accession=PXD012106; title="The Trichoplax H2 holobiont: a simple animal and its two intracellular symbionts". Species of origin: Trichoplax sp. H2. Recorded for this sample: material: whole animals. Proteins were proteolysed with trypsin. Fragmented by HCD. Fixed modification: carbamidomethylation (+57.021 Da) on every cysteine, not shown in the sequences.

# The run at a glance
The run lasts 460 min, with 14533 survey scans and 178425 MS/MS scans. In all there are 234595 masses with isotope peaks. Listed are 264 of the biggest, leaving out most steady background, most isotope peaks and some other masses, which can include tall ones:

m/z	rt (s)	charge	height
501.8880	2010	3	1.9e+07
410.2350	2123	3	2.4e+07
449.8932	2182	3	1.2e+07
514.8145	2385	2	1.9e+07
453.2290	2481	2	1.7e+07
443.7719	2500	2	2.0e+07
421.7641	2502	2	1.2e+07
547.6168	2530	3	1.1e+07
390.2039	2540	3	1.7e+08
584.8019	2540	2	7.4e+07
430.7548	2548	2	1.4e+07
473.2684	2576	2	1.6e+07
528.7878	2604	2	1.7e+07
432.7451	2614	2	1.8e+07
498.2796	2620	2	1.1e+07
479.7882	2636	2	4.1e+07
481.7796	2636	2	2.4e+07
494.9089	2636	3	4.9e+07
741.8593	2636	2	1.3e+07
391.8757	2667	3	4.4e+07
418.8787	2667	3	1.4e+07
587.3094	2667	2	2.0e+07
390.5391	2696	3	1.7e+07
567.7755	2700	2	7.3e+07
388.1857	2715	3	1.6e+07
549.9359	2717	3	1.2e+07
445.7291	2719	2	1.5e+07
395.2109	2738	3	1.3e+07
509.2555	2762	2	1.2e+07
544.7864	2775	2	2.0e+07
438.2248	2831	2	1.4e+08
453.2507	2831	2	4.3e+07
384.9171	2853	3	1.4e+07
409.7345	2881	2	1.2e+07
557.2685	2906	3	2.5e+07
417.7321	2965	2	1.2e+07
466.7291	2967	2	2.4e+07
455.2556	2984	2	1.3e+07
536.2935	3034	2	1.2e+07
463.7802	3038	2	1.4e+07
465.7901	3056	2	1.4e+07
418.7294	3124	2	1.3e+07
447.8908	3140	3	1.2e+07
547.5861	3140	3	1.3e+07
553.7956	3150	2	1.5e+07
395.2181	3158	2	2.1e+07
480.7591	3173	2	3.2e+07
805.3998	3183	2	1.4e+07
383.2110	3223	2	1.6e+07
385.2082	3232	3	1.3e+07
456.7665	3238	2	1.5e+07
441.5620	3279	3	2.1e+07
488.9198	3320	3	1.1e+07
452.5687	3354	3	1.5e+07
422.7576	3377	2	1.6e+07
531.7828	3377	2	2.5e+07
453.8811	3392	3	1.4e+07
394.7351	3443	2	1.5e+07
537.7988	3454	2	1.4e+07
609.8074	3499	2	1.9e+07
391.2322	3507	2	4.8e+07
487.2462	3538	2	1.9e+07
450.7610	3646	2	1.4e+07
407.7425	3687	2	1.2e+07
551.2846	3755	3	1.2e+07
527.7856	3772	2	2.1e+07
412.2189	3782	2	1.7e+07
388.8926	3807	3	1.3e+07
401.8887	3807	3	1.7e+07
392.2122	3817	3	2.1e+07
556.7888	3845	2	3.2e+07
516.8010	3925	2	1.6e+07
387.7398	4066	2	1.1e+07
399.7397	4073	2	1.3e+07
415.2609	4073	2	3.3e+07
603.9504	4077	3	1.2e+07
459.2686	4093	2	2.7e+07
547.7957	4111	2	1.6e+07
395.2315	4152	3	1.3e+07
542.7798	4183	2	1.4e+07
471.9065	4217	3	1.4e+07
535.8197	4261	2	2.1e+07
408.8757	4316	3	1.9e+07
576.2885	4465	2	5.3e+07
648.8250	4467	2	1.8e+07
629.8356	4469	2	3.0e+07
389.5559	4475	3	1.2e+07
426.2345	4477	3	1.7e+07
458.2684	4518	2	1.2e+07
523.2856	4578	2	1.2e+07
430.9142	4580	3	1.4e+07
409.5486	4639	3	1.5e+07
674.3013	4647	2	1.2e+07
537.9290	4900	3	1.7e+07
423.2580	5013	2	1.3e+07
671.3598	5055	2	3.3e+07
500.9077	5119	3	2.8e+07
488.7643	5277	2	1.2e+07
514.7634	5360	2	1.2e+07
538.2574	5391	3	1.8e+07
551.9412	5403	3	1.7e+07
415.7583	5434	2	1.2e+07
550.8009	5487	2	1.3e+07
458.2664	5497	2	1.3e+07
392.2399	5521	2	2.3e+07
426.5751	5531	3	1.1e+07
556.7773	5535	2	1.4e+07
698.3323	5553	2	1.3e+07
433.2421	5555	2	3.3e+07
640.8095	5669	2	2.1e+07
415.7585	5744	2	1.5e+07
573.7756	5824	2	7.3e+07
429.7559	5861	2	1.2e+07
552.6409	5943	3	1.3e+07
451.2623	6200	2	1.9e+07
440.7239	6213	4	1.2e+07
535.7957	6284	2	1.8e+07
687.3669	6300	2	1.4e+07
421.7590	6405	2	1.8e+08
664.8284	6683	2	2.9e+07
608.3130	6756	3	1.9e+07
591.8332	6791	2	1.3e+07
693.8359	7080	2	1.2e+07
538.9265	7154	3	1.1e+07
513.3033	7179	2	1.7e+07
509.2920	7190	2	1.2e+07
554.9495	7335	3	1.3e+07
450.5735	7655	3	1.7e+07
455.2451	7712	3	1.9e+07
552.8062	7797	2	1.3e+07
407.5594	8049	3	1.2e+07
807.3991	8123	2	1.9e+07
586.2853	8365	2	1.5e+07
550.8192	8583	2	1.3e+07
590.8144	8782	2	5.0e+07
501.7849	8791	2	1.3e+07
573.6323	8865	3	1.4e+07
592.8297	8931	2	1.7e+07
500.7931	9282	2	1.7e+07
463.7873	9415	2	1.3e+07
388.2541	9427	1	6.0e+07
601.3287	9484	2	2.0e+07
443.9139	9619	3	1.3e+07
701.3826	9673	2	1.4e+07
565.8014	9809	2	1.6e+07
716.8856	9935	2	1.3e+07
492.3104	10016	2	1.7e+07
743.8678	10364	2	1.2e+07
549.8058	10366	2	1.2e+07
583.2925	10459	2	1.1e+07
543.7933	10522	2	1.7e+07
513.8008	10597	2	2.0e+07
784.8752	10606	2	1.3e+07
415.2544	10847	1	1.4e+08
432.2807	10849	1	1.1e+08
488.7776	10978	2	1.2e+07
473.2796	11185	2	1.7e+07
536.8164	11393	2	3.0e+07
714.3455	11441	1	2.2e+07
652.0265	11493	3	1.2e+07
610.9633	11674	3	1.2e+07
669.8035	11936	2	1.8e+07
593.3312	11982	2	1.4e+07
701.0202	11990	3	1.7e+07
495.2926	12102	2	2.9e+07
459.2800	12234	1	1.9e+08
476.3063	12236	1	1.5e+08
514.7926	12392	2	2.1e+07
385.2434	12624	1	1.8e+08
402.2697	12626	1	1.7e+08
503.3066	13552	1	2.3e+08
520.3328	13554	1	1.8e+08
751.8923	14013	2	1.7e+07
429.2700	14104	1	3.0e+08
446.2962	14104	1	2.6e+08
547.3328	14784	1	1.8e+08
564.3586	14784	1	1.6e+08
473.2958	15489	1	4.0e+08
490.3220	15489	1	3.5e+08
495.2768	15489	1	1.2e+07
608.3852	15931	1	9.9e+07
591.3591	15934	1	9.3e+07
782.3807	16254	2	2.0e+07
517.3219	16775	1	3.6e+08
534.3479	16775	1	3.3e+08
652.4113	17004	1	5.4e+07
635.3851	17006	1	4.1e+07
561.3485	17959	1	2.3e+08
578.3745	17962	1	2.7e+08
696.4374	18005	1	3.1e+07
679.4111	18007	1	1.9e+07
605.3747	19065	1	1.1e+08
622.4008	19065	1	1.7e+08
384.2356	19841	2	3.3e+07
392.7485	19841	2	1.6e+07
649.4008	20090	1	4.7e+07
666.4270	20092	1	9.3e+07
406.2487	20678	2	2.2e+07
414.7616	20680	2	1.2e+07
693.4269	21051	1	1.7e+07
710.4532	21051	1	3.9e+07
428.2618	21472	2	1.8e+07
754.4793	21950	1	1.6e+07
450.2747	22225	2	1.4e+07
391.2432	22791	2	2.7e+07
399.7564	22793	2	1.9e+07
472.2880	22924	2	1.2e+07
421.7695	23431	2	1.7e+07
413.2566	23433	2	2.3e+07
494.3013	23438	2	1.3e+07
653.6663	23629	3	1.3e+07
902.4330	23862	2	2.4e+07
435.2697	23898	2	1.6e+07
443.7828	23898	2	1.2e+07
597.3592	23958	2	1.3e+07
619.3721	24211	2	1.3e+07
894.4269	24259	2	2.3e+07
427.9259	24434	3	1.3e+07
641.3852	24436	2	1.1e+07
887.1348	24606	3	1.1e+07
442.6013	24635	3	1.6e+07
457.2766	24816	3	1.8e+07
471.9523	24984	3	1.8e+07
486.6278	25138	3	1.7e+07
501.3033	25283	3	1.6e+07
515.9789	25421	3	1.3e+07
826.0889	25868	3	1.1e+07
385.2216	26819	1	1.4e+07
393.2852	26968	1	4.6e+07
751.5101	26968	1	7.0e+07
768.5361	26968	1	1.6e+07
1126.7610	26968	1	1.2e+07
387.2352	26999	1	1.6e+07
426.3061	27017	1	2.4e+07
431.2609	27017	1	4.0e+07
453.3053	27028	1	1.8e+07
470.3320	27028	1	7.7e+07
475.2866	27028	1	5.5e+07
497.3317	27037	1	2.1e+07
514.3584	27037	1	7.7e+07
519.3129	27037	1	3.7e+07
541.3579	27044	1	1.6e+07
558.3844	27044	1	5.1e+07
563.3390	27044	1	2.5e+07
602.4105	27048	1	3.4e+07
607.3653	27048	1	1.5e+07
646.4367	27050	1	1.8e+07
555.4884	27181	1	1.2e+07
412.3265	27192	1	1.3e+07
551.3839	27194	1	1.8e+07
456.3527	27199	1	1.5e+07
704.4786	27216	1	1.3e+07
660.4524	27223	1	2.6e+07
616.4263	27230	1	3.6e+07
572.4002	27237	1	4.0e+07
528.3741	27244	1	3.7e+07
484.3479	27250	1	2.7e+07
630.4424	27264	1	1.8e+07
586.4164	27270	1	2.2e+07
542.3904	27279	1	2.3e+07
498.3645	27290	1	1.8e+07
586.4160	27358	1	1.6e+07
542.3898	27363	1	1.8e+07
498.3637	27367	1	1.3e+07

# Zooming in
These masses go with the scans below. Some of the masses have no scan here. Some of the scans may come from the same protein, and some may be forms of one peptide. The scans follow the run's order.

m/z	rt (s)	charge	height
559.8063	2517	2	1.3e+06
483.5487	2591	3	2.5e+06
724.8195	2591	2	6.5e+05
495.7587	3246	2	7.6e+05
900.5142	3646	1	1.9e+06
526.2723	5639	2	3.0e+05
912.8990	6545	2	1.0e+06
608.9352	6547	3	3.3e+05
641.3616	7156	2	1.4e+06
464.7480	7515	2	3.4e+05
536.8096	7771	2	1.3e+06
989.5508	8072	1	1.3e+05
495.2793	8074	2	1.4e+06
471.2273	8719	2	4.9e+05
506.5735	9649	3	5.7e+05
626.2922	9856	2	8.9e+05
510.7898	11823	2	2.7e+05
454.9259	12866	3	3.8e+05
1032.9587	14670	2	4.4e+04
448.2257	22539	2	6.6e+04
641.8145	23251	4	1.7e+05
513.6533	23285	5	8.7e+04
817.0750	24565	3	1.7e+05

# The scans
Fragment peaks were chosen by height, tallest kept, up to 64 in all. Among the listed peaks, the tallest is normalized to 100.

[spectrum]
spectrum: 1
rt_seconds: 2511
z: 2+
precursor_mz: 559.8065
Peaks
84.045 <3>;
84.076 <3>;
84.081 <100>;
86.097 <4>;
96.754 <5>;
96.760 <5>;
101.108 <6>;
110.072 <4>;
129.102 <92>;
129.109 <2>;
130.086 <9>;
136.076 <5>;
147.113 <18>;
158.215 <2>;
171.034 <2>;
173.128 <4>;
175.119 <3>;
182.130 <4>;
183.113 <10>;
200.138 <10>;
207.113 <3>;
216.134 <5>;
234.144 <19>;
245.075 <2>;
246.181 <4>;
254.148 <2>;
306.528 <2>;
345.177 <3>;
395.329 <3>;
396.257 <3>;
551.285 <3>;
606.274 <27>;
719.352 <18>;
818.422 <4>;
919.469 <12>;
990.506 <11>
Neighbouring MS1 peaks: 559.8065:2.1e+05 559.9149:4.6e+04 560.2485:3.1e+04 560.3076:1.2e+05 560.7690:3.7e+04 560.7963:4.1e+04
Likeliest peptide: KATVIGADESK (confidence 0.99)
From: Thioredoxin (TRIADDRAFT_62226, B3SD68, Trichoplax adhaerens)
Labelled peaks: 84.045 = imm E-H2O, 84.081 = imm K-NH3, 86.097 = imm L/I, 101.108 = a1, 129.102 = y1-H2O, 130.086 = y1-NH3, 147.113 = y1, 182.130 = b2-H2O, 183.113 = b2-NH3, 200.138 = b2, 216.134 = y2-H2O, 234.144 = y2, 345.177 = y3-H2O, 551.285 = precursor-NH3 2+, 606.274 = y6, 719.352 = y7, 818.422 = y8, 919.469 = y9, 990.506 = y10

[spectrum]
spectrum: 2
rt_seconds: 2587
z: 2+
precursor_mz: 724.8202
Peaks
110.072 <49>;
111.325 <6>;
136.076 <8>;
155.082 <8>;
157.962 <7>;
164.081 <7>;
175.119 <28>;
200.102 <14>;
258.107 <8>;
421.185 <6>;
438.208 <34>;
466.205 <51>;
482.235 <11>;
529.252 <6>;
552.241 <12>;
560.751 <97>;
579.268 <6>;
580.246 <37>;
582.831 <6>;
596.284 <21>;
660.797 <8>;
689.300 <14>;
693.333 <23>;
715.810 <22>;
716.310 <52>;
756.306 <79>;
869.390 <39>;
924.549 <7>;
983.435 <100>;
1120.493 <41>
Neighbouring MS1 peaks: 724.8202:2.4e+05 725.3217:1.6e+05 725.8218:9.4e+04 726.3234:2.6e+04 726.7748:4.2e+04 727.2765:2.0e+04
Likeliest peptide: AGAEHNICNSGYR (confidence 0.99)
From: Sarcosine dehydrogenase, mitochondrial (TRIADDRAFT_53512, B3RPF1, Trichoplax adhaerens)
Labelled peaks: 110.072 = imm H, 136.076 = imm Y, 175.119 = y1, 200.102 = b3, 258.107 = internal GAE, 438.208 = a5, 466.205 = b5, 482.235 = y4, 552.241 = y9-NH3 2+, 560.751 = y9 2+, 580.246 = b6, 596.284 = y5, 689.300 = y12 2+, 693.333 = b7, 715.810 = precursor-H2O 2+, 716.310 = precursor-NH3 2+, 756.306 = y6, 869.390 = y7, 983.435 = y8, 1120.493 = y9

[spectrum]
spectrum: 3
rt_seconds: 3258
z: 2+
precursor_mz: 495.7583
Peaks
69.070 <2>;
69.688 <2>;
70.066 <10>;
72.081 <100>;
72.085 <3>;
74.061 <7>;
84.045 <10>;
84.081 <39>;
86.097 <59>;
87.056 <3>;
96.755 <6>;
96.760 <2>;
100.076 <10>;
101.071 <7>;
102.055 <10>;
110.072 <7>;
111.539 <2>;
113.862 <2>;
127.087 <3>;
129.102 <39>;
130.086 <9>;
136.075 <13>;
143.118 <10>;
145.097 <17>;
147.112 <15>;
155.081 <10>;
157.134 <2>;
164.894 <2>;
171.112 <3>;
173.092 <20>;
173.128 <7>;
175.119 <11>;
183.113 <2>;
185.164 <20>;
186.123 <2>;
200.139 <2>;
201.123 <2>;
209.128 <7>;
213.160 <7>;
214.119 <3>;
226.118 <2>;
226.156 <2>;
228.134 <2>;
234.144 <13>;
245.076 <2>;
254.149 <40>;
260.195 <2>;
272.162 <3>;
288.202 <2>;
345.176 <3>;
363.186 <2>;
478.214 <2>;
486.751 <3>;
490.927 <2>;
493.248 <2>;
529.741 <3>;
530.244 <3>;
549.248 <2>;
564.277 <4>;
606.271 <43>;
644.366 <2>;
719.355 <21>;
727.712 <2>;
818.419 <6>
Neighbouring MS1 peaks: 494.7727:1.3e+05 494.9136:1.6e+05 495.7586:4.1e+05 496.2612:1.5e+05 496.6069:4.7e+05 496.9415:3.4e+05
Relative to scan 1, this peptide measures about 128.10 Da lighter. Recurring here: scan 1's y1, y2, y6, y7 and y8.
Likeliest peptide: ATVIGADESK (confidence 0.99)
From: Thioredoxin (TRIADDRAFT_62226, B3SD68, Trichoplax adhaerens)
Labelled peaks: 72.081 = imm V, 74.061 = imm T, 84.045 = imm E-H2O, 84.081 = imm K-NH3, 86.097 = imm L/I, 102.055 = imm E, 129.102 = y1-H2O, 130.086 = y1-NH3, 143.118 = internal IG-CO, 145.097 = a2, 147.112 = y1, 155.081 = b2-H2O, 171.112 = internal IG, 173.092 = b2, 173.128 = internal TV-CO, 183.113 = internal TV-H2O, 185.164 = internal VI-CO, 201.123 = internal TV, 213.160 = internal VI, 234.144 = y2, 245.076 = internal DE, 254.149 = b3-H2O, 272.162 = b3, 345.176 = y3-H2O, 363.186 = y3, 478.214 = y4, 486.751 = precursor-H2O 2+, 549.248 = y5, 606.271 = y6, 719.355 = y7, 818.419 = y8

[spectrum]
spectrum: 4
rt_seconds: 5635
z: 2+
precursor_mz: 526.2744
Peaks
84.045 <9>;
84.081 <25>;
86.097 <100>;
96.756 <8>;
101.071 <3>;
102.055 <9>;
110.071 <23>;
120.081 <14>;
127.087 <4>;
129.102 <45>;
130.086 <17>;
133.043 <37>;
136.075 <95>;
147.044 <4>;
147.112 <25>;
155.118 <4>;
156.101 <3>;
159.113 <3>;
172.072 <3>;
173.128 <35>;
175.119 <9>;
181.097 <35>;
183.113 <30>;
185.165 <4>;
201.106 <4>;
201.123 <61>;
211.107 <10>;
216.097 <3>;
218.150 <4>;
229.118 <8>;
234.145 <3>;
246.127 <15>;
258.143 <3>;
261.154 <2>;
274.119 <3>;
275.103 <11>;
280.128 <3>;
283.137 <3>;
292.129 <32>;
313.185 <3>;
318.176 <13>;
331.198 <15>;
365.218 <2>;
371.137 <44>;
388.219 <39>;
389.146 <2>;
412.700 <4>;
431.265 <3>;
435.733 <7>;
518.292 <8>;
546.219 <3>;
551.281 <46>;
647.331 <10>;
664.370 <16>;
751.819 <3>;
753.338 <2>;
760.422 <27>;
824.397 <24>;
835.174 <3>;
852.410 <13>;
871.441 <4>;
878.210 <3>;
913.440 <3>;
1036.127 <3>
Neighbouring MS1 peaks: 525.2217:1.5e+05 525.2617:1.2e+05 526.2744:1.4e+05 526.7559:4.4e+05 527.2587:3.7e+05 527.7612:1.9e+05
Likeliest peptide: YQIESIGNK (confidence 0.99)
From: Sarcosine dehydrogenase, mitochondrial (TRIADDRAFT_53512, B3RPF1, Trichoplax adhaerens)
Labelled peaks: 84.045 = imm E-H2O, 84.081 = imm K-NH3, 86.097 = imm L/I, 101.071 = imm Q, 102.055 = imm E, 129.102 = y1-H2O, 130.086 = y1-NH3, 136.075 = imm Y, 147.112 = y1, 258.143 = internal SIG, 261.154 = y2, 274.119 = b2-H2O, 275.103 = b2-NH3, 292.129 = b2, 318.176 = y3, 431.265 = y4, 435.733 = y8-H2O 2+, 518.292 = y5, 647.331 = y6, 760.422 = y7, 871.441 = y8-NH3
Likely co-fragmented peptide: EVCIYGPSK, 2+, precursor 526.76. Ions: 229.118 = b2, 234.145 = y2, 331.198 = y3, 388.219 = y4, 389.146 = b3, 551.281 = y5, 824.397 = y7

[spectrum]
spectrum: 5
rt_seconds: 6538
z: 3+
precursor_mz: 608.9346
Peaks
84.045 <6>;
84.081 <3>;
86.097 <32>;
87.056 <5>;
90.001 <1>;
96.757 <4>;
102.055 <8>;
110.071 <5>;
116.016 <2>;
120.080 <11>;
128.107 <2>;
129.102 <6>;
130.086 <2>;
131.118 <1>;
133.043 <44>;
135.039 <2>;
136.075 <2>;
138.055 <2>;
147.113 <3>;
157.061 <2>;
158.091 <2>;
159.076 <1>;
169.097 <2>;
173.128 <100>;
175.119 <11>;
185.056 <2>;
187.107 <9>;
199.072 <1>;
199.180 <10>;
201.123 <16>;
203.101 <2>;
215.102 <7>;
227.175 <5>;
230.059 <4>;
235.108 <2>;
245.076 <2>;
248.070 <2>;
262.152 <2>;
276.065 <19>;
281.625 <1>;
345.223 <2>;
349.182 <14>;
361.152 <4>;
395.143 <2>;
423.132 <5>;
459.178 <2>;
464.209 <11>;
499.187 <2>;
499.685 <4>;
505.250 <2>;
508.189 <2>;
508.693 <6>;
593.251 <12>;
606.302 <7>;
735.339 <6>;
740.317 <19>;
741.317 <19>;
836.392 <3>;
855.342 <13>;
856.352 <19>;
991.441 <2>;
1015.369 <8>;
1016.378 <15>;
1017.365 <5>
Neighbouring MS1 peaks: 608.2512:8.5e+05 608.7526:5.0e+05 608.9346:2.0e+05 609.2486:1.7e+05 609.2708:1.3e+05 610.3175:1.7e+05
Likeliest peptide: VDVDENSETTETCGIR (confidence 0.90)
From: Thioredoxin (TRIADDRAFT_62226, B3SD68, Trichoplax adhaerens)
Labelled peaks: 84.045 = imm E-H2O, 86.097 = imm L/I, 87.056 = imm N, 102.055 = imm E, 133.043 = imm C(cam), 158.091 = y1-NH3, 175.119 = y1, 187.107 = a2, 215.102 = b2, 345.223 = y3, 505.250 = y4, 606.302 = y5, 735.339 = y6, 741.317 = b7-H2O, 836.392 = y7
Likely co-fragmented peptide: SLCDFEDSSR, 2+, precursor 608.25. Ions: 201.123 = b2, 262.152 = y2, 349.182 = y3, 361.152 = b3, 464.209 = y4, 593.251 = y5, 740.317 = y6, 855.342 = y7

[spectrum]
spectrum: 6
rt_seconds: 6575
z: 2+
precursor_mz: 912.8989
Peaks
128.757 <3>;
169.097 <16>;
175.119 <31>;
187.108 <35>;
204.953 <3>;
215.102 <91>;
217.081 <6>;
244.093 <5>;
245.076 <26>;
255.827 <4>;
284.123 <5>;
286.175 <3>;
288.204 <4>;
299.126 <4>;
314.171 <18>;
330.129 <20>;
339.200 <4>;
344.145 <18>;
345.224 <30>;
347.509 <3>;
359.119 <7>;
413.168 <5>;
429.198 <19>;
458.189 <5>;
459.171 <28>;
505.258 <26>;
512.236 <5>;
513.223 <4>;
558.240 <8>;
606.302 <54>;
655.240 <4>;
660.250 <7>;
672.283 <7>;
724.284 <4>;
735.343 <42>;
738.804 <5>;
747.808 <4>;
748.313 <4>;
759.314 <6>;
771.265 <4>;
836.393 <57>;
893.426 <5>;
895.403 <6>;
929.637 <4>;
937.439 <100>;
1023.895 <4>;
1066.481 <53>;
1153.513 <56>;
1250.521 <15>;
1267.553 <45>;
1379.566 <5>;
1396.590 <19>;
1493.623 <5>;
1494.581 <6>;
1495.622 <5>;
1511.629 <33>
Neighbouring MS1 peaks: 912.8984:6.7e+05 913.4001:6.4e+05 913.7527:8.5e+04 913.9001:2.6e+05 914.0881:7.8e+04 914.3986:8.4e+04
The same neutral mass as scan 5, in a different charge state. Shared peaks include that scan's b2, y1, y3, y4, y5, y6 and y7.
Likeliest peptide: VDVDENSETTETCGIR (confidence 0.99)
From: Thioredoxin (TRIADDRAFT_62226, B3SD68, Trichoplax adhaerens)
Labelled peaks: 175.119 = y1, 187.108 = a2, 215.102 = b2, 217.081 = internal SE, 244.093 = internal EN, 245.076 = internal DE, 286.175 = a3, 288.204 = y2, 314.171 = b3, 330.129 = internal DVD, 344.145 = internal VDE, 345.224 = y3, 359.119 = internal DEN, 429.198 = b4, 458.189 = internal VDEN, 459.171 = internal DVDE, 505.258 = y4, 558.240 = b5, 606.302 = y5, 672.283 = b6, 735.343 = y6, 747.808 = y13-NH3 2+, 748.313 = y13-NH3 2+ 13C, 759.314 = b7, 836.393 = y7, 937.439 = y8, 1066.481 = y9, 1153.513 = y10, 1250.521 = y11-NH3, 1267.553 = y11, 1379.566 = y12-NH3, 1396.590 = y12, 1493.623 = y13-H2O, 1511.629 = y13

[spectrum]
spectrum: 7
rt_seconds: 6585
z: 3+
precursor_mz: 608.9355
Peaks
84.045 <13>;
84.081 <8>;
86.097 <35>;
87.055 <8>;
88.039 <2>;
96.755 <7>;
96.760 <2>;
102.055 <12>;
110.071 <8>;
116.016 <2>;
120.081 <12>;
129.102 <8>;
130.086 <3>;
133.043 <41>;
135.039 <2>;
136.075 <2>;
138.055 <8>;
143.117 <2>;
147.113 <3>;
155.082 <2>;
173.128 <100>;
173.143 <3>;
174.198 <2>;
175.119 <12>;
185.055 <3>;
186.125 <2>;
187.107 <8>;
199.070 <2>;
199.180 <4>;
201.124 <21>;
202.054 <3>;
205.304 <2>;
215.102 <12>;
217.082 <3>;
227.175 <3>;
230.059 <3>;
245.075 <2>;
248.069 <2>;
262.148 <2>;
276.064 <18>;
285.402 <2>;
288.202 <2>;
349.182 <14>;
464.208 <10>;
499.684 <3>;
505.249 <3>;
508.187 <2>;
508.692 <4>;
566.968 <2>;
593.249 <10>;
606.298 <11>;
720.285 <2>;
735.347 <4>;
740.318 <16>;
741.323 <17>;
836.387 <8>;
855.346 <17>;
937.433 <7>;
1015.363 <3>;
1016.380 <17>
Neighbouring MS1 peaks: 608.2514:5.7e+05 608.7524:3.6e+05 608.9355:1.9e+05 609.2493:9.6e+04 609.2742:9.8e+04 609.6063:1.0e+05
Same neutral mass as scan 6, at another charge and at about the same time. Shared peaks include scan 6's b2, y1, y2, y4, y5, y6, y7 and y8.
Likeliest peptide: VDVDENSETTETCGIR (confidence 0.99)
From: Thioredoxin (TRIADDRAFT_62226, B3SD68, Trichoplax adhaerens)
Labelled peaks: 84.045 = imm E-H2O, 86.097 = imm L/I, 87.055 = imm N, 88.039 = imm D, 102.055 = imm E, 133.043 = imm C(cam), 175.119 = y1, 187.107 = a2, 215.102 = b2, 288.202 = y2, 505.249 = y4, 606.298 = y5, 735.347 = y6, 836.387 = y7, 937.433 = y8
Likely co-fragmented peptide: SLCDFEDSSR, 2+, precursor 608.25. Ions: 201.124 = b2, 262.148 = y2, 349.182 = y3, 464.208 = y4, 593.249 = y5, 740.318 = y6, 855.346 = y7

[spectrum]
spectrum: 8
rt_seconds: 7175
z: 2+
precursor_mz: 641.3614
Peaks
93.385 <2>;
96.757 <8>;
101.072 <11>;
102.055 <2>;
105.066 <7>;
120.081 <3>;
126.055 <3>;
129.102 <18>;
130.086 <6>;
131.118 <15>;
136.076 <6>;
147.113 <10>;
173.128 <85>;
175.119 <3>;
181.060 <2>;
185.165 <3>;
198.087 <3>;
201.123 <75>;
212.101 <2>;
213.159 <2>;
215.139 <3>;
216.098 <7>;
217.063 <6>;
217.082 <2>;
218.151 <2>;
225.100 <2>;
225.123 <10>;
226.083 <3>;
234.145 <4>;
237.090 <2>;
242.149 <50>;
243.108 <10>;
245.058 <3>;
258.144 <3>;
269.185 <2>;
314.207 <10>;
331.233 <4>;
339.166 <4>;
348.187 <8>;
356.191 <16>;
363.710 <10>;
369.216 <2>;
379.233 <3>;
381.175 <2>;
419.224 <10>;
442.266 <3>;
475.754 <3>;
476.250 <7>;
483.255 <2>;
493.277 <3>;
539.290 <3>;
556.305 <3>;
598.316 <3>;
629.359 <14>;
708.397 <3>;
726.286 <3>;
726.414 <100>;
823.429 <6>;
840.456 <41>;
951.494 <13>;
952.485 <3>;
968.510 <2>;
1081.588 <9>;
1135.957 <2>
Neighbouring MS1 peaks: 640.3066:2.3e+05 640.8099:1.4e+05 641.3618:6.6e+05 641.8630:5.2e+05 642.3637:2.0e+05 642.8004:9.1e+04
Likeliest peptide: TVLQNPPLANSK (confidence 0.99)
From: Actin-related protein 2/3 complex subunit 5 (TRIADDRAFT_53486, B3RPC6, Trichoplax adhaerens)
Labelled peaks: 101.072 = imm Q, 129.102 = y1-H2O, 130.086 = y1-NH3, 147.113 = y1, 173.128 = a2, 185.165 = internal VL-CO, 201.123 = b2, 212.101 = internal NP, 213.159 = internal VL, 234.145 = y2, 242.149 = internal LQ, 243.108 = internal QN, 314.207 = b3, 348.187 = y3, 356.191 = internal LQN, 363.710 = y7 2+, 379.233 = internal PPLA, 419.224 = y4, 442.266 = b4, 475.754 = y9-H2O 2+, 476.250 = y9-NH3 2+, 483.255 = internal PLANS, 493.277 = internal PPLAN, 556.305 = b5, 629.359 = y6, 708.397 = y7-H2O, 726.414 = y7, 823.429 = y8-NH3, 840.456 = y8, 951.494 = y9-NH3, 968.510 = y9, 1081.588 = y10

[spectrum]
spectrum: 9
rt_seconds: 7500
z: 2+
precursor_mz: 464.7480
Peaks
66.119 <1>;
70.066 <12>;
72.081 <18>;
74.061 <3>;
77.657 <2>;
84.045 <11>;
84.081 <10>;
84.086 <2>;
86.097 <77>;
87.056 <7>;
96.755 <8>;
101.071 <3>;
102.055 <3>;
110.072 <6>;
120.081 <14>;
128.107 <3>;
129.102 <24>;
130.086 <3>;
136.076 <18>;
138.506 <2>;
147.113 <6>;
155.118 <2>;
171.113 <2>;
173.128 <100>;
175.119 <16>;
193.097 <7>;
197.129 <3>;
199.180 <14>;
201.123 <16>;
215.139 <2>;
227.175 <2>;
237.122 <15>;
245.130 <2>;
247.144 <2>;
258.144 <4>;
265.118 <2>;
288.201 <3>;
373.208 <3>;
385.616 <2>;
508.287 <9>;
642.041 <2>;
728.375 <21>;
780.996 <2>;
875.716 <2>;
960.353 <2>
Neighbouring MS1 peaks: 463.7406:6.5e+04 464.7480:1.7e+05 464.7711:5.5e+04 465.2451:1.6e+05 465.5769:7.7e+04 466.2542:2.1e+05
Likeliest peptide: SIGYGYIR (confidence 0.95)
From: Sarcosine dehydrogenase, mitochondrial (TRIADDRAFT_53512, B3RPF1, Trichoplax adhaerens)
Labelled peaks: 86.097 = imm L/I, 136.076 = imm Y, 171.113 = internal IG, 173.128 = a2, 175.119 = y1, 201.123 = b2, 258.144 = b3, 288.201 = y2, 508.287 = y4, 728.375 = y6

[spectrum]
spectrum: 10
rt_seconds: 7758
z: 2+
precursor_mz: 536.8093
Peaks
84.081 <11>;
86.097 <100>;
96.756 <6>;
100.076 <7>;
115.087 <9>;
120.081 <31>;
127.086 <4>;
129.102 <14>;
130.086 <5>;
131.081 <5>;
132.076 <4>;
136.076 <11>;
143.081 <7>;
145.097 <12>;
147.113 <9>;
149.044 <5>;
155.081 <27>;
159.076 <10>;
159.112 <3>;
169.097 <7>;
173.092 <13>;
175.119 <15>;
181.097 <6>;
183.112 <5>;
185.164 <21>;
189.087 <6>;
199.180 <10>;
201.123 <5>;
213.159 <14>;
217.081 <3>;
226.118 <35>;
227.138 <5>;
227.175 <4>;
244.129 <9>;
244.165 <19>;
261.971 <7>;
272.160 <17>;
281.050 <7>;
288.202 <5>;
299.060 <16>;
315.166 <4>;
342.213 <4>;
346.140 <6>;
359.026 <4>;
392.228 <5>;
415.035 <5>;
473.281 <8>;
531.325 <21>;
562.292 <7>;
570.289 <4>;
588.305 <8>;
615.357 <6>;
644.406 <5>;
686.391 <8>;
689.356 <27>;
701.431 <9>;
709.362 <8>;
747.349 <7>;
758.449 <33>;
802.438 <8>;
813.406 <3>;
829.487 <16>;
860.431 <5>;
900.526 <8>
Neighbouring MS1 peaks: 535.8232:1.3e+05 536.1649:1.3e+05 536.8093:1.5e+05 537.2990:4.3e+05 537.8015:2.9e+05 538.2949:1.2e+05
Likeliest peptide: ATAAGGLGSIVR (confidence 0.99)
From: Actin-related protein 2/3 complex subunit 5 (TRIADDRAFT_53486, B3RPC6, Trichoplax adhaerens)
Labelled peaks: 86.097 = imm L/I, 115.087 = internal AA-CO, 143.081 = internal AA, 145.097 = a2, 155.081 = b2-H2O, 173.092 = b2, 175.119 = y1, 183.112 = internal SI-H2O, 185.164 = internal IV-CO, 201.123 = internal SI, 213.159 = internal IV, 226.118 = b3-H2O, 244.129 = b3, 315.166 = b4, 342.213 = y7-H2O 2+, 531.325 = y5, 644.406 = y6, 701.431 = y7, 758.449 = y8, 829.487 = y9, 900.526 = y10

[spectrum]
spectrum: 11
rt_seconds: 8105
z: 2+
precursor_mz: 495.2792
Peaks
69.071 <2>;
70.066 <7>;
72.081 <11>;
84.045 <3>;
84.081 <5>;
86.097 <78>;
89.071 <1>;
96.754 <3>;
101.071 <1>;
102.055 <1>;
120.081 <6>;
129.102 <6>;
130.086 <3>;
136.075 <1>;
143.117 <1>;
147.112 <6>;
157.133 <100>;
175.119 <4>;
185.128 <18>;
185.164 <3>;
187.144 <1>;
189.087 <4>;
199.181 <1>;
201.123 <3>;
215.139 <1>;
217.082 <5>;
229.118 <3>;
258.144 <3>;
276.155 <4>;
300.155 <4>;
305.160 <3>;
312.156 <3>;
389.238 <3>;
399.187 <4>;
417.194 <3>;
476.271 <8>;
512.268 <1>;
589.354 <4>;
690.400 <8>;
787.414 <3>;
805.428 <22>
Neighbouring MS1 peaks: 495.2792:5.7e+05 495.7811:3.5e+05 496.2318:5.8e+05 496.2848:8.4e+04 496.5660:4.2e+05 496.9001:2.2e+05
Likeliest peptide: AIDTLSLEK (confidence 0.99)
From: Sarcosine dehydrogenase, mitochondrial (TRIADDRAFT_53512, B3RPF1, Trichoplax adhaerens)
Labelled peaks: 84.045 = imm E-H2O, 84.081 = imm K-NH3, 86.097 = imm L/I, 102.055 = imm E, 129.102 = y1-H2O, 130.086 = y1-NH3, 147.112 = y1, 157.133 = a2, 185.128 = b2, 187.144 = internal TL-CO, 189.087 = internal DT-CO, 201.123 = internal LS, 215.139 = internal TL, 217.082 = internal DT, 229.118 = internal ID, 258.144 = y2-H2O, 276.155 = y2, 300.155 = b3, 389.238 = y3, 417.194 = internal DTLS, 476.271 = y4, 589.354 = y5, 690.400 = y6, 787.414 = y7-H2O, 805.428 = y7

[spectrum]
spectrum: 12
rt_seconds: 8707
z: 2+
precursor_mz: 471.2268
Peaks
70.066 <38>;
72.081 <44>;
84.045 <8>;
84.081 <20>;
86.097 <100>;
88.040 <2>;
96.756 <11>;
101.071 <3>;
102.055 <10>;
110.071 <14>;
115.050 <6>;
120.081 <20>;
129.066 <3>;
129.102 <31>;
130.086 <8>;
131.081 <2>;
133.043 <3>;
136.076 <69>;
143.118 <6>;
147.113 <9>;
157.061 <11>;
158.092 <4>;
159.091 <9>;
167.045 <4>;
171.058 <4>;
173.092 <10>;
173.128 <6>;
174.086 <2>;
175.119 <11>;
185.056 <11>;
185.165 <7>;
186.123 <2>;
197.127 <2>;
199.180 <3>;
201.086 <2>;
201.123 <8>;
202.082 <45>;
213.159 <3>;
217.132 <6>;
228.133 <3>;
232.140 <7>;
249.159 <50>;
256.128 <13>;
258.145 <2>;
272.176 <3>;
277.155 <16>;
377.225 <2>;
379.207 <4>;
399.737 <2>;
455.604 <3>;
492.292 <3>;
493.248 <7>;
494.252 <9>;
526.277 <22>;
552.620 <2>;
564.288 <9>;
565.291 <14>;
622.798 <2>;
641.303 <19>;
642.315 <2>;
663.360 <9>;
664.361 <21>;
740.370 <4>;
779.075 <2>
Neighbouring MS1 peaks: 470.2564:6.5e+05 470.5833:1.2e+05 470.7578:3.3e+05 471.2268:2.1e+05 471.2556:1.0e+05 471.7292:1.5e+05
Likeliest peptide: SNVDFFGR (confidence 0.99)
From: Sarcosine dehydrogenase, mitochondrial (TRIADDRAFT_53512, B3RPF1, Trichoplax adhaerens)
Labelled peaks: 72.081 = imm V, 88.040 = imm D, 120.081 = imm F, 158.092 = y1-NH3, 174.086 = a2, 175.119 = y1, 185.056 = b2-NH3, 202.082 = b2, 232.140 = y2, 379.207 = y3, 526.277 = y4, 641.303 = y5, 740.370 = y6

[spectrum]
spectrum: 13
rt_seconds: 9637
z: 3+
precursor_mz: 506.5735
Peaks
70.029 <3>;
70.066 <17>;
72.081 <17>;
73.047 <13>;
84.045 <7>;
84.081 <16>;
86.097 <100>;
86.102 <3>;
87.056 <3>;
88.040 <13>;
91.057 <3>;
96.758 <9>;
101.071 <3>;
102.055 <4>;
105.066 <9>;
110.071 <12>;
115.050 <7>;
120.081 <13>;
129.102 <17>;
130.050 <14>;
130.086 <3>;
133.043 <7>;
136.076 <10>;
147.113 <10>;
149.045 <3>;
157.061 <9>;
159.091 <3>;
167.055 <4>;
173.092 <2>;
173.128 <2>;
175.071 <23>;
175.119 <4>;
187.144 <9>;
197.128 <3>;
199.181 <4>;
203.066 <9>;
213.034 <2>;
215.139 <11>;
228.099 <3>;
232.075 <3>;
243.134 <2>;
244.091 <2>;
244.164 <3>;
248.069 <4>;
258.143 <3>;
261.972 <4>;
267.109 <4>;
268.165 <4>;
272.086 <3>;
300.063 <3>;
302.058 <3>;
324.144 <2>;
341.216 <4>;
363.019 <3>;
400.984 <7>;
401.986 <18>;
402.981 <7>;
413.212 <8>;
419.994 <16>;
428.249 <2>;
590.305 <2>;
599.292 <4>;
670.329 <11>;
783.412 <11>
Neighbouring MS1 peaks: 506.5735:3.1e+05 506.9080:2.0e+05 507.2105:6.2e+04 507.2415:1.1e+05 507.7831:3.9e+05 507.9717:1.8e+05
Likeliest peptide: DSSCATLLAWHEK (confidence 0.99)
From: Actin-related protein 2/3 complex subunit 5 (TRIADDRAFT_53486, B3RPC6, Trichoplax adhaerens)
Labelled peaks: 84.045 = imm E-H2O, 84.081 = imm K-NH3, 86.097 = imm L/I, 88.040 = a1, 102.055 = imm E, 110.071 = imm H, 129.102 = y1-H2O, 130.086 = y1-NH3, 133.043 = imm C(cam), 147.113 = y1, 159.091 = imm W, 175.071 = a2, 203.066 = b2, 258.143 = y2-H2O, 272.086 = b3-H2O, 413.212 = y3, 599.292 = y4, 670.329 = y5, 783.412 = y6

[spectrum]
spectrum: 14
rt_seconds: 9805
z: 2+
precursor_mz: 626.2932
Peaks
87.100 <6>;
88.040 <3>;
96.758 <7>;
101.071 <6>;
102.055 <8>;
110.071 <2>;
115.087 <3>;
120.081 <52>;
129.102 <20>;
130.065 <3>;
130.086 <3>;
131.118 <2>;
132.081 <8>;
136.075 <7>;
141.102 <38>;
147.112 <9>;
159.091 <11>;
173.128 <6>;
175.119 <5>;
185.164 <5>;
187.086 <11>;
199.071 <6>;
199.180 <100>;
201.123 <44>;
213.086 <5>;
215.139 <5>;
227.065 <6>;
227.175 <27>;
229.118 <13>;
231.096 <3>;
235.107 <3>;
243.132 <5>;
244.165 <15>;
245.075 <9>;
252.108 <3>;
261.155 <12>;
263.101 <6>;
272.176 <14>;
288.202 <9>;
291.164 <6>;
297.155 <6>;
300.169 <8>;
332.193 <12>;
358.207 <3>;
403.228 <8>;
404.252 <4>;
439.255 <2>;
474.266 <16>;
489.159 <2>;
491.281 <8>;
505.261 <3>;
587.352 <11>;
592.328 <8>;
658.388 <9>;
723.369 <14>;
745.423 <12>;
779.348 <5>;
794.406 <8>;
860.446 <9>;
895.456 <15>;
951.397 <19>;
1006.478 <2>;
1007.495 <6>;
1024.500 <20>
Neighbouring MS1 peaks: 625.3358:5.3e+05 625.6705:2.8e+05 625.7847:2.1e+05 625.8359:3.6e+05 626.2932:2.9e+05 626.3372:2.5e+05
Likeliest peptide: EDFDSALAAAGGK (confidence 0.99)
From: Thioredoxin (TRIADDRAFT_62226, B3SD68, Trichoplax adhaerens)
Labelled peaks: 88.040 = imm D, 102.055 = a1, 120.081 = imm F, 129.102 = y1-H2O, 130.086 = y1-NH3, 147.112 = y1, 227.065 = b2-H2O, 245.075 = b2, 261.155 = y3, 332.193 = y4, 403.228 = y5, 474.266 = y6, 489.159 = b4-H2O, 587.352 = y7, 658.388 = y8, 745.423 = y9, 860.446 = y10
Likely co-fragmented peptide: LIETAMTSLGSK, 2+, precursor 625.84. Ions: 227.175 = b2, 291.164 = y3, 404.252 = y4, 491.281 = y5, 592.328 = y6, 723.369 = y7, 794.406 = y8, 895.456 = y9, 1024.500 = y10

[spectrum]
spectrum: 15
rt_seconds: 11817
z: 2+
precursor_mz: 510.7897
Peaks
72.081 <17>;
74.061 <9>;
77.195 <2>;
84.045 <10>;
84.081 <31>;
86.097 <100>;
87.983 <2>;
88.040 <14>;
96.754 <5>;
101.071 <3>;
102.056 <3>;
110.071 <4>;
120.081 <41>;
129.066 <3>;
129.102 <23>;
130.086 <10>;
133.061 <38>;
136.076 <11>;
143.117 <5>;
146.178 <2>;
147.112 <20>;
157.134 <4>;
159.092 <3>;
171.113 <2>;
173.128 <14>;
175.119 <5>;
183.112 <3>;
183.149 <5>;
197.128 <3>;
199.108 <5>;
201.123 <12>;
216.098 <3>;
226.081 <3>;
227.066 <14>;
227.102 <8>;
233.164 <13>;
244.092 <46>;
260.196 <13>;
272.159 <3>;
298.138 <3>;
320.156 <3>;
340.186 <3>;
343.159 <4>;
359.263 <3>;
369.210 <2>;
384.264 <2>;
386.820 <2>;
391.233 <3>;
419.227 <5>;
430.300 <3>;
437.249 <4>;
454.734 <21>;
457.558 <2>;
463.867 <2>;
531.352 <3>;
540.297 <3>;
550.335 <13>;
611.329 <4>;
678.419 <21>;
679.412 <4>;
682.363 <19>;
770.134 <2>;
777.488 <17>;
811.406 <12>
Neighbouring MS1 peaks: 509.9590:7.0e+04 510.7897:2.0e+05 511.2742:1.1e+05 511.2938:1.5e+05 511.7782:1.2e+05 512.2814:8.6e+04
Likeliest peptide: DQVFTAVLK (confidence 0.99)
From: Actin-related protein 2/3 complex subunit 5 (TRIADDRAFT_53486, B3RPC6, Trichoplax adhaerens)
Labelled peaks: 72.081 = imm V, 74.061 = imm T, 84.045 = imm Q-NH3, 84.081 = imm K-NH3, 86.097 = imm L/I, 88.040 = a1, 101.071 = imm Q, 120.081 = imm F, 129.102 = y1-H2O, 130.086 = y1-NH3, 143.117 = internal AV-CO, 147.112 = y1, 171.113 = internal AV, 216.098 = a2, 226.081 = b2-H2O, 227.066 = b2-NH3, 244.092 = b2, 260.196 = y2, 272.159 = internal TAV, 343.159 = b3, 359.263 = y3, 419.227 = internal VFTA, 430.300 = y4, 531.352 = y5, 678.419 = y6, 777.488 = y7
Likely co-fragmented peptide: LPEAAFFAR, 2+, precursor 511.28. Ions: 175.119 = y1, 340.186 = b3, 611.329 = y5, 682.363 = y6, 811.406 = y7

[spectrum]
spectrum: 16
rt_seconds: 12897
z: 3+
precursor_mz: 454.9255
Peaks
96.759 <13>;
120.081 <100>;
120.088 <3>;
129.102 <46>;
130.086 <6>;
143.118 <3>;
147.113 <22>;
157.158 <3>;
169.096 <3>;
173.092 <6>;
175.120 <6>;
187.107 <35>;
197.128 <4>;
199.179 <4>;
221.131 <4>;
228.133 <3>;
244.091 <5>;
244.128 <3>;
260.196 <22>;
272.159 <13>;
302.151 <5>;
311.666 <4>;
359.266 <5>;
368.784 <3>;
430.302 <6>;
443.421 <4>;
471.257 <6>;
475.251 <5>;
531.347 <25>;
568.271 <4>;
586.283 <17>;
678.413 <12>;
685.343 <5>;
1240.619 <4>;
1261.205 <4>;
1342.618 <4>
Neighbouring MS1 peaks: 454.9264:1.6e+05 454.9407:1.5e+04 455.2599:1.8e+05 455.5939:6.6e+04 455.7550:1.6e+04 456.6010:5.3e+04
Relative to scan 15, the neutral mass is about 342.19 Da heavier. Recurring here: that scan's y1, y2, y3, y4, y5 and y6. Moved by the same mass: that scan's b2 to 586.283 (b5 here), b3 to 685.343 (b6 here).
Likeliest peptide: DVKDQVFTAVLK (confidence 0.99)
From: Actin-related protein 2/3 complex subunit 5 (TRIADDRAFT_53486, B3RPC6, Trichoplax adhaerens)
Labelled peaks: 120.081 = imm F, 129.102 = y1-H2O, 130.086 = y1-NH3, 147.113 = y1, 173.092 = internal TA, 187.107 = a2, 228.133 = internal QV, 244.091 = internal DQ, 244.128 = internal KD, 260.196 = y2, 272.159 = internal TAV, 359.266 = y3, 430.302 = y4, 471.257 = internal VKDQ, 531.347 = y5, 568.271 = b5-H2O, 586.283 = b5, 678.413 = y6, 685.343 = b6

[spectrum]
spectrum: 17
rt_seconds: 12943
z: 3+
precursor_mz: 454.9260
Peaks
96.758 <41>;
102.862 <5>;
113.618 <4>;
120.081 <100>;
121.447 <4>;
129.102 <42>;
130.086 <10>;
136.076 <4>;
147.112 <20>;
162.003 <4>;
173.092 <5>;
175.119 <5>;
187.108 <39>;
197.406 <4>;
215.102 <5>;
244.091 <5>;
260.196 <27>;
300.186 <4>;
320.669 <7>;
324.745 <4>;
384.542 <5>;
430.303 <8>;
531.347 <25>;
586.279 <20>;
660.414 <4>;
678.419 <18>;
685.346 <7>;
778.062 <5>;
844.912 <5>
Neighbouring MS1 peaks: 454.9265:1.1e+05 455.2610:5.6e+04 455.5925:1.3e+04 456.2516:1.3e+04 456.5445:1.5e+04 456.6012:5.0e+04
Same precursor as scan 16. The peaks in common include that scan's b5, b6, y1, y2, y4, y5 and y6.
Likeliest peptide: DVKDQVFTAVLK (confidence 0.99)
From: Actin-related protein 2/3 complex subunit 5 (TRIADDRAFT_53486, B3RPC6, Trichoplax adhaerens)
Labelled peaks: 120.081 = imm F, 129.102 = y1-H2O, 130.086 = y1-NH3, 147.112 = y1, 173.092 = internal TA, 187.108 = a2, 215.102 = b2, 244.091 = internal DQ, 260.196 = y2, 430.303 = y4, 531.347 = y5, 586.279 = b5, 660.414 = y6-H2O, 678.419 = y6, 685.346 = b6

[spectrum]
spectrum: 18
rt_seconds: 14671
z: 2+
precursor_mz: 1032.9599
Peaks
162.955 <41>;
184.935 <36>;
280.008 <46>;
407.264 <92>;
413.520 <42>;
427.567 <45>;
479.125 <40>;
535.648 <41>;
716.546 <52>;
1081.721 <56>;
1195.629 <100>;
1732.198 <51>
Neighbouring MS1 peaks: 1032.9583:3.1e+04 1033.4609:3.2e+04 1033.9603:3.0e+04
Likeliest peptide: FEEM(+15.99)SDDPEYSNVVFLK (confidence 0.60)
From: Thioredoxin (TRIADDRAFT_62226, B3SD68, Trichoplax adhaerens), if the peptide is right
Labelled peaks: 407.264 = y3, 1195.629 = y10

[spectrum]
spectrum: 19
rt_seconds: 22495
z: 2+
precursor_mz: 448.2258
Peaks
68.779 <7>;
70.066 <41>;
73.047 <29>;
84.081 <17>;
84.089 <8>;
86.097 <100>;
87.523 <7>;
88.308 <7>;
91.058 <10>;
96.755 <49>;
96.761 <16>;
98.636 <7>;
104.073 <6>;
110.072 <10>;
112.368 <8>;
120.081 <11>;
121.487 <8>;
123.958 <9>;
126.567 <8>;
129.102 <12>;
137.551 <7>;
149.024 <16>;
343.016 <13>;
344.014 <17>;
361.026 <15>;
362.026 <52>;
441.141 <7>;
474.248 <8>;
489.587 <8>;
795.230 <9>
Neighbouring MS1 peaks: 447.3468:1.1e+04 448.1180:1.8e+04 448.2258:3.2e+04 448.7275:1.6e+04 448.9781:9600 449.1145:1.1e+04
Likeliest peptide: no reliable match

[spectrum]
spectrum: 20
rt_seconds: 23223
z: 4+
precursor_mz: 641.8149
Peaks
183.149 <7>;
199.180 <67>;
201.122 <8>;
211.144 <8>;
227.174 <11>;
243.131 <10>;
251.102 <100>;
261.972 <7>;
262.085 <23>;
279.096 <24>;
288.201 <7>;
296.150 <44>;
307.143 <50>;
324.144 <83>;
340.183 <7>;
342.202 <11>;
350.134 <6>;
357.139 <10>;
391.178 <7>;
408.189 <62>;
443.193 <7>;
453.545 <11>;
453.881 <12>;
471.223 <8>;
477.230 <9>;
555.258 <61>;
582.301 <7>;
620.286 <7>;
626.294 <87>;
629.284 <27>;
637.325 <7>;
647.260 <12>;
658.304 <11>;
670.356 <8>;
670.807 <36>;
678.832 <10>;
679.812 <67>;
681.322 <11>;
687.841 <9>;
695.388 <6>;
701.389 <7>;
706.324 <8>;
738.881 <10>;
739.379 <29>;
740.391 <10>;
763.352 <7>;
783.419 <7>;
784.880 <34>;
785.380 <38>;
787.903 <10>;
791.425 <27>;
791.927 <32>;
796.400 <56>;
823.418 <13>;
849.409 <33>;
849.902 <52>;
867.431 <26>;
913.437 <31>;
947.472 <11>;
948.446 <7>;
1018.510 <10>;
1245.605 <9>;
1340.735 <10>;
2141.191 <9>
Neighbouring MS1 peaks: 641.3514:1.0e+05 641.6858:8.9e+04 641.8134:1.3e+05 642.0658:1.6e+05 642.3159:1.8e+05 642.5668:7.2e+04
Likeliest peptide: HWHADIRPEDTPLEAGLAFTCK (confidence 0.99)
From: Sarcosine dehydrogenase, mitochondrial (TRIADDRAFT_53512, B3RPF1, Trichoplax adhaerens)
Labelled peaks: 183.149 = internal PL-CO, 211.144 = internal PL, 243.131 = internal LE, 262.085 = internal TC, 296.150 = a2, 307.143 = y2, 324.144 = b2, 340.183 = internal PLE, 408.189 = y3, 443.193 = b3-H2O, 453.545 = b11 3+, 453.881 = b11 3+ 13C, 555.258 = y4, 620.286 = b10-H2O 2+, 626.294 = y5, 629.284 = b10 2+, 647.260 = b5, 670.807 = b11-H2O 2+, 679.812 = b11 2+, 739.379 = y6, 784.880 = b13 2+, 785.380 = b13 2+ 13C, 796.400 = y7, 849.409 = b14 2+, 867.431 = y8, 913.437 = b16 2+

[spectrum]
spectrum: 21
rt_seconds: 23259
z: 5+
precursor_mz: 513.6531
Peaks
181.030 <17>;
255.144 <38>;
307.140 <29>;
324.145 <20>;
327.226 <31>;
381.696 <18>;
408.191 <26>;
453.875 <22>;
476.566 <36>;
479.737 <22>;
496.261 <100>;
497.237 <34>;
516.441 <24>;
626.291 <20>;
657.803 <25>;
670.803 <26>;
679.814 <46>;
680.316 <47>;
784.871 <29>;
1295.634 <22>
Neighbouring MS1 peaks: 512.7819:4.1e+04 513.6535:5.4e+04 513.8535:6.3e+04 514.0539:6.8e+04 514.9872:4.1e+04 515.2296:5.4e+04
Same neutral mass as scan 20, at another charge. Recurring here: scan 20's b2, b11 2+, b13 2+, y2, y3 and y5.
Likeliest peptide: HWHADIRPEDTPLEAGLAFTCK (confidence 0.90)
From: Sarcosine dehydrogenase, mitochondrial (TRIADDRAFT_53512, B3RPF1, Trichoplax adhaerens)
Labelled peaks: 307.140 = y2, 324.145 = b2, 408.191 = y3, 626.291 = y5, 670.803 = b11-H2O 2+, 679.814 = b11 2+, 680.316 = b11 2+ 13C, 784.871 = b13 2+

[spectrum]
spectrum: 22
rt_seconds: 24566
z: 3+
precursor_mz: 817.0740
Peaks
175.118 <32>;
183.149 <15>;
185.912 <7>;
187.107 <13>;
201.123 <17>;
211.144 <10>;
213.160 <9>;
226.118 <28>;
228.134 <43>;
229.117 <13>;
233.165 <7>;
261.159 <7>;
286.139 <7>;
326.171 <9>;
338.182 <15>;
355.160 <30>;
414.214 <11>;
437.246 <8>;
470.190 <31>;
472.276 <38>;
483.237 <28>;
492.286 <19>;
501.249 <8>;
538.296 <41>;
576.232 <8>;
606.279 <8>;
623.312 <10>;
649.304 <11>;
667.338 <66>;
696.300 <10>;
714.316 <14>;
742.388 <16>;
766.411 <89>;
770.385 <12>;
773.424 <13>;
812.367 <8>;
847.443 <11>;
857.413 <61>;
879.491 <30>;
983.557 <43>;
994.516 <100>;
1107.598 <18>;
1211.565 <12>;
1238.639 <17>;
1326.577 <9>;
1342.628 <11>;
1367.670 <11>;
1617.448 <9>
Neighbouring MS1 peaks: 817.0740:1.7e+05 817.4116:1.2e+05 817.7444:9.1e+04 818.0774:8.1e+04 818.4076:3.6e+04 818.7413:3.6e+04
Likeliest peptide: INWSLQDPQEMIDIVETVYR (confidence 0.99)
From: Thioredoxin-like protein (TRIADDRAFT_19801, B3RLJ1, Trichoplax adhaerens)
Labelled peaks: 175.118 = y1, 201.123 = internal SL, 213.160 = internal IV, 226.118 = internal PQ, 228.134 = b2, 229.117 = internal ID, 338.182 = y2, 355.160 = internal PQE, 414.214 = b3, 437.246 = y3, 470.190 = internal DPQE, 483.237 = b4-H2O, 501.249 = b4, 538.296 = y4, 667.338 = y5, 742.388 = b6, 766.411 = y6, 857.413 = b7, 879.491 = y7, 994.516 = y8, 1107.598 = y9, 1211.565 = b10, 1238.639 = y10, 1342.628 = b11, 1367.670 = y11

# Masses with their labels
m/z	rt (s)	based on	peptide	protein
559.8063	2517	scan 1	KATVIGADESK	Thioredoxin (B3SD68)
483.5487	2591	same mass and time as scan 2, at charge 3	AGAEHNICNSGYR	Sarcosine dehydrogenase, mitochondrial (B3RPF1)
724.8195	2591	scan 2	AGAEHNICNSGYR	Sarcosine dehydrogenase, mitochondrial (B3RPF1)
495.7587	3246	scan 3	ATVIGADESK	Thioredoxin (B3SD68)
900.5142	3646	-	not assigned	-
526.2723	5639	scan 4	YQIESIGNK	Sarcosine dehydrogenase, mitochondrial (B3RPF1)
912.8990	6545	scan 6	VDVDENSETTETCGIR	Thioredoxin (B3SD68)
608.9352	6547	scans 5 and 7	VDVDENSETTETCGIR	Thioredoxin (B3SD68)
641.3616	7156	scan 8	TVLQNPPLANSK	Actin-related protein 2/3 complex subunit 5 (B3RPC6)
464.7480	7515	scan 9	SIGYGYIR	Sarcosine dehydrogenase, mitochondrial (B3RPF1)
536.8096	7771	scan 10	ATAAGGLGSIVR	Actin-related protein 2/3 complex subunit 5 (B3RPC6)
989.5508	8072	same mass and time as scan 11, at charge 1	AIDTLSLEK	Sarcosine dehydrogenase, mitochondrial (B3RPF1)
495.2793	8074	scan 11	AIDTLSLEK	Sarcosine dehydrogenase, mitochondrial (B3RPF1)
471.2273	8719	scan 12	SNVDFFGR	Sarcosine dehydrogenase, mitochondrial (B3RPF1)
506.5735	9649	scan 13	DSSCATLLAWHEK	Actin-related protein 2/3 complex subunit 5 (B3RPC6)
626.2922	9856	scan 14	EDFDSALAAAGGK	Thioredoxin (B3SD68)
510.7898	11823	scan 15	DQVFTAVLK	Actin-related protein 2/3 complex subunit 5 (B3RPC6)
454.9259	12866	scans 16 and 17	DVKDQVFTAVLK	Actin-related protein 2/3 complex subunit 5 (B3RPC6)
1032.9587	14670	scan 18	FEEM(+15.99)SDDPEYSNVVFLK (uncertain)	Thioredoxin (B3SD68), if the peptide is right
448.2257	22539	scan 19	not assigned	-
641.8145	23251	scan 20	HWHADIRPEDTPLEAGLAFTCK	Sarcosine dehydrogenase, mitochondrial (B3RPF1)
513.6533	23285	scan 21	HWHADIRPEDTPLEAGLAFTCK	Sarcosine dehydrogenase, mitochondrial (B3RPF1)
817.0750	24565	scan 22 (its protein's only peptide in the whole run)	INWSLQDPQEMIDIVETVYR	Thioredoxin-like protein (B3RLJ1) (rests on one peptide)

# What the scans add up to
- Scans 1, 3, 5, 6, 7 and 14: 4 peptides of Thioredoxin (TRIADDRAFT_62226, B3SD68, Trichoplax adhaerens). These scans cover residues 10-22, 60-75 and 89-99 of its 114 residues. Scan 18 may belong here too.
- Scans 2, 4, 9, 11, 12, 20 and 21: 6 peptides of Sarcosine dehydrogenase, mitochondrial (TRIADDRAFT_53512, B3RPF1, Trichoplax adhaerens). These scans cover residues 818-839, 843-864, 867-874, 928-935 and 952-960 of its 983 residues.
- Scans 8, 10, 13, 15, 16 and 17: 5 peptides of Actin-related protein 2/3 complex subunit 5 (TRIADDRAFT_53486, B3RPC6, Trichoplax adhaerens). These scans cover residues 51-74 and 112-136 of its 144 residues.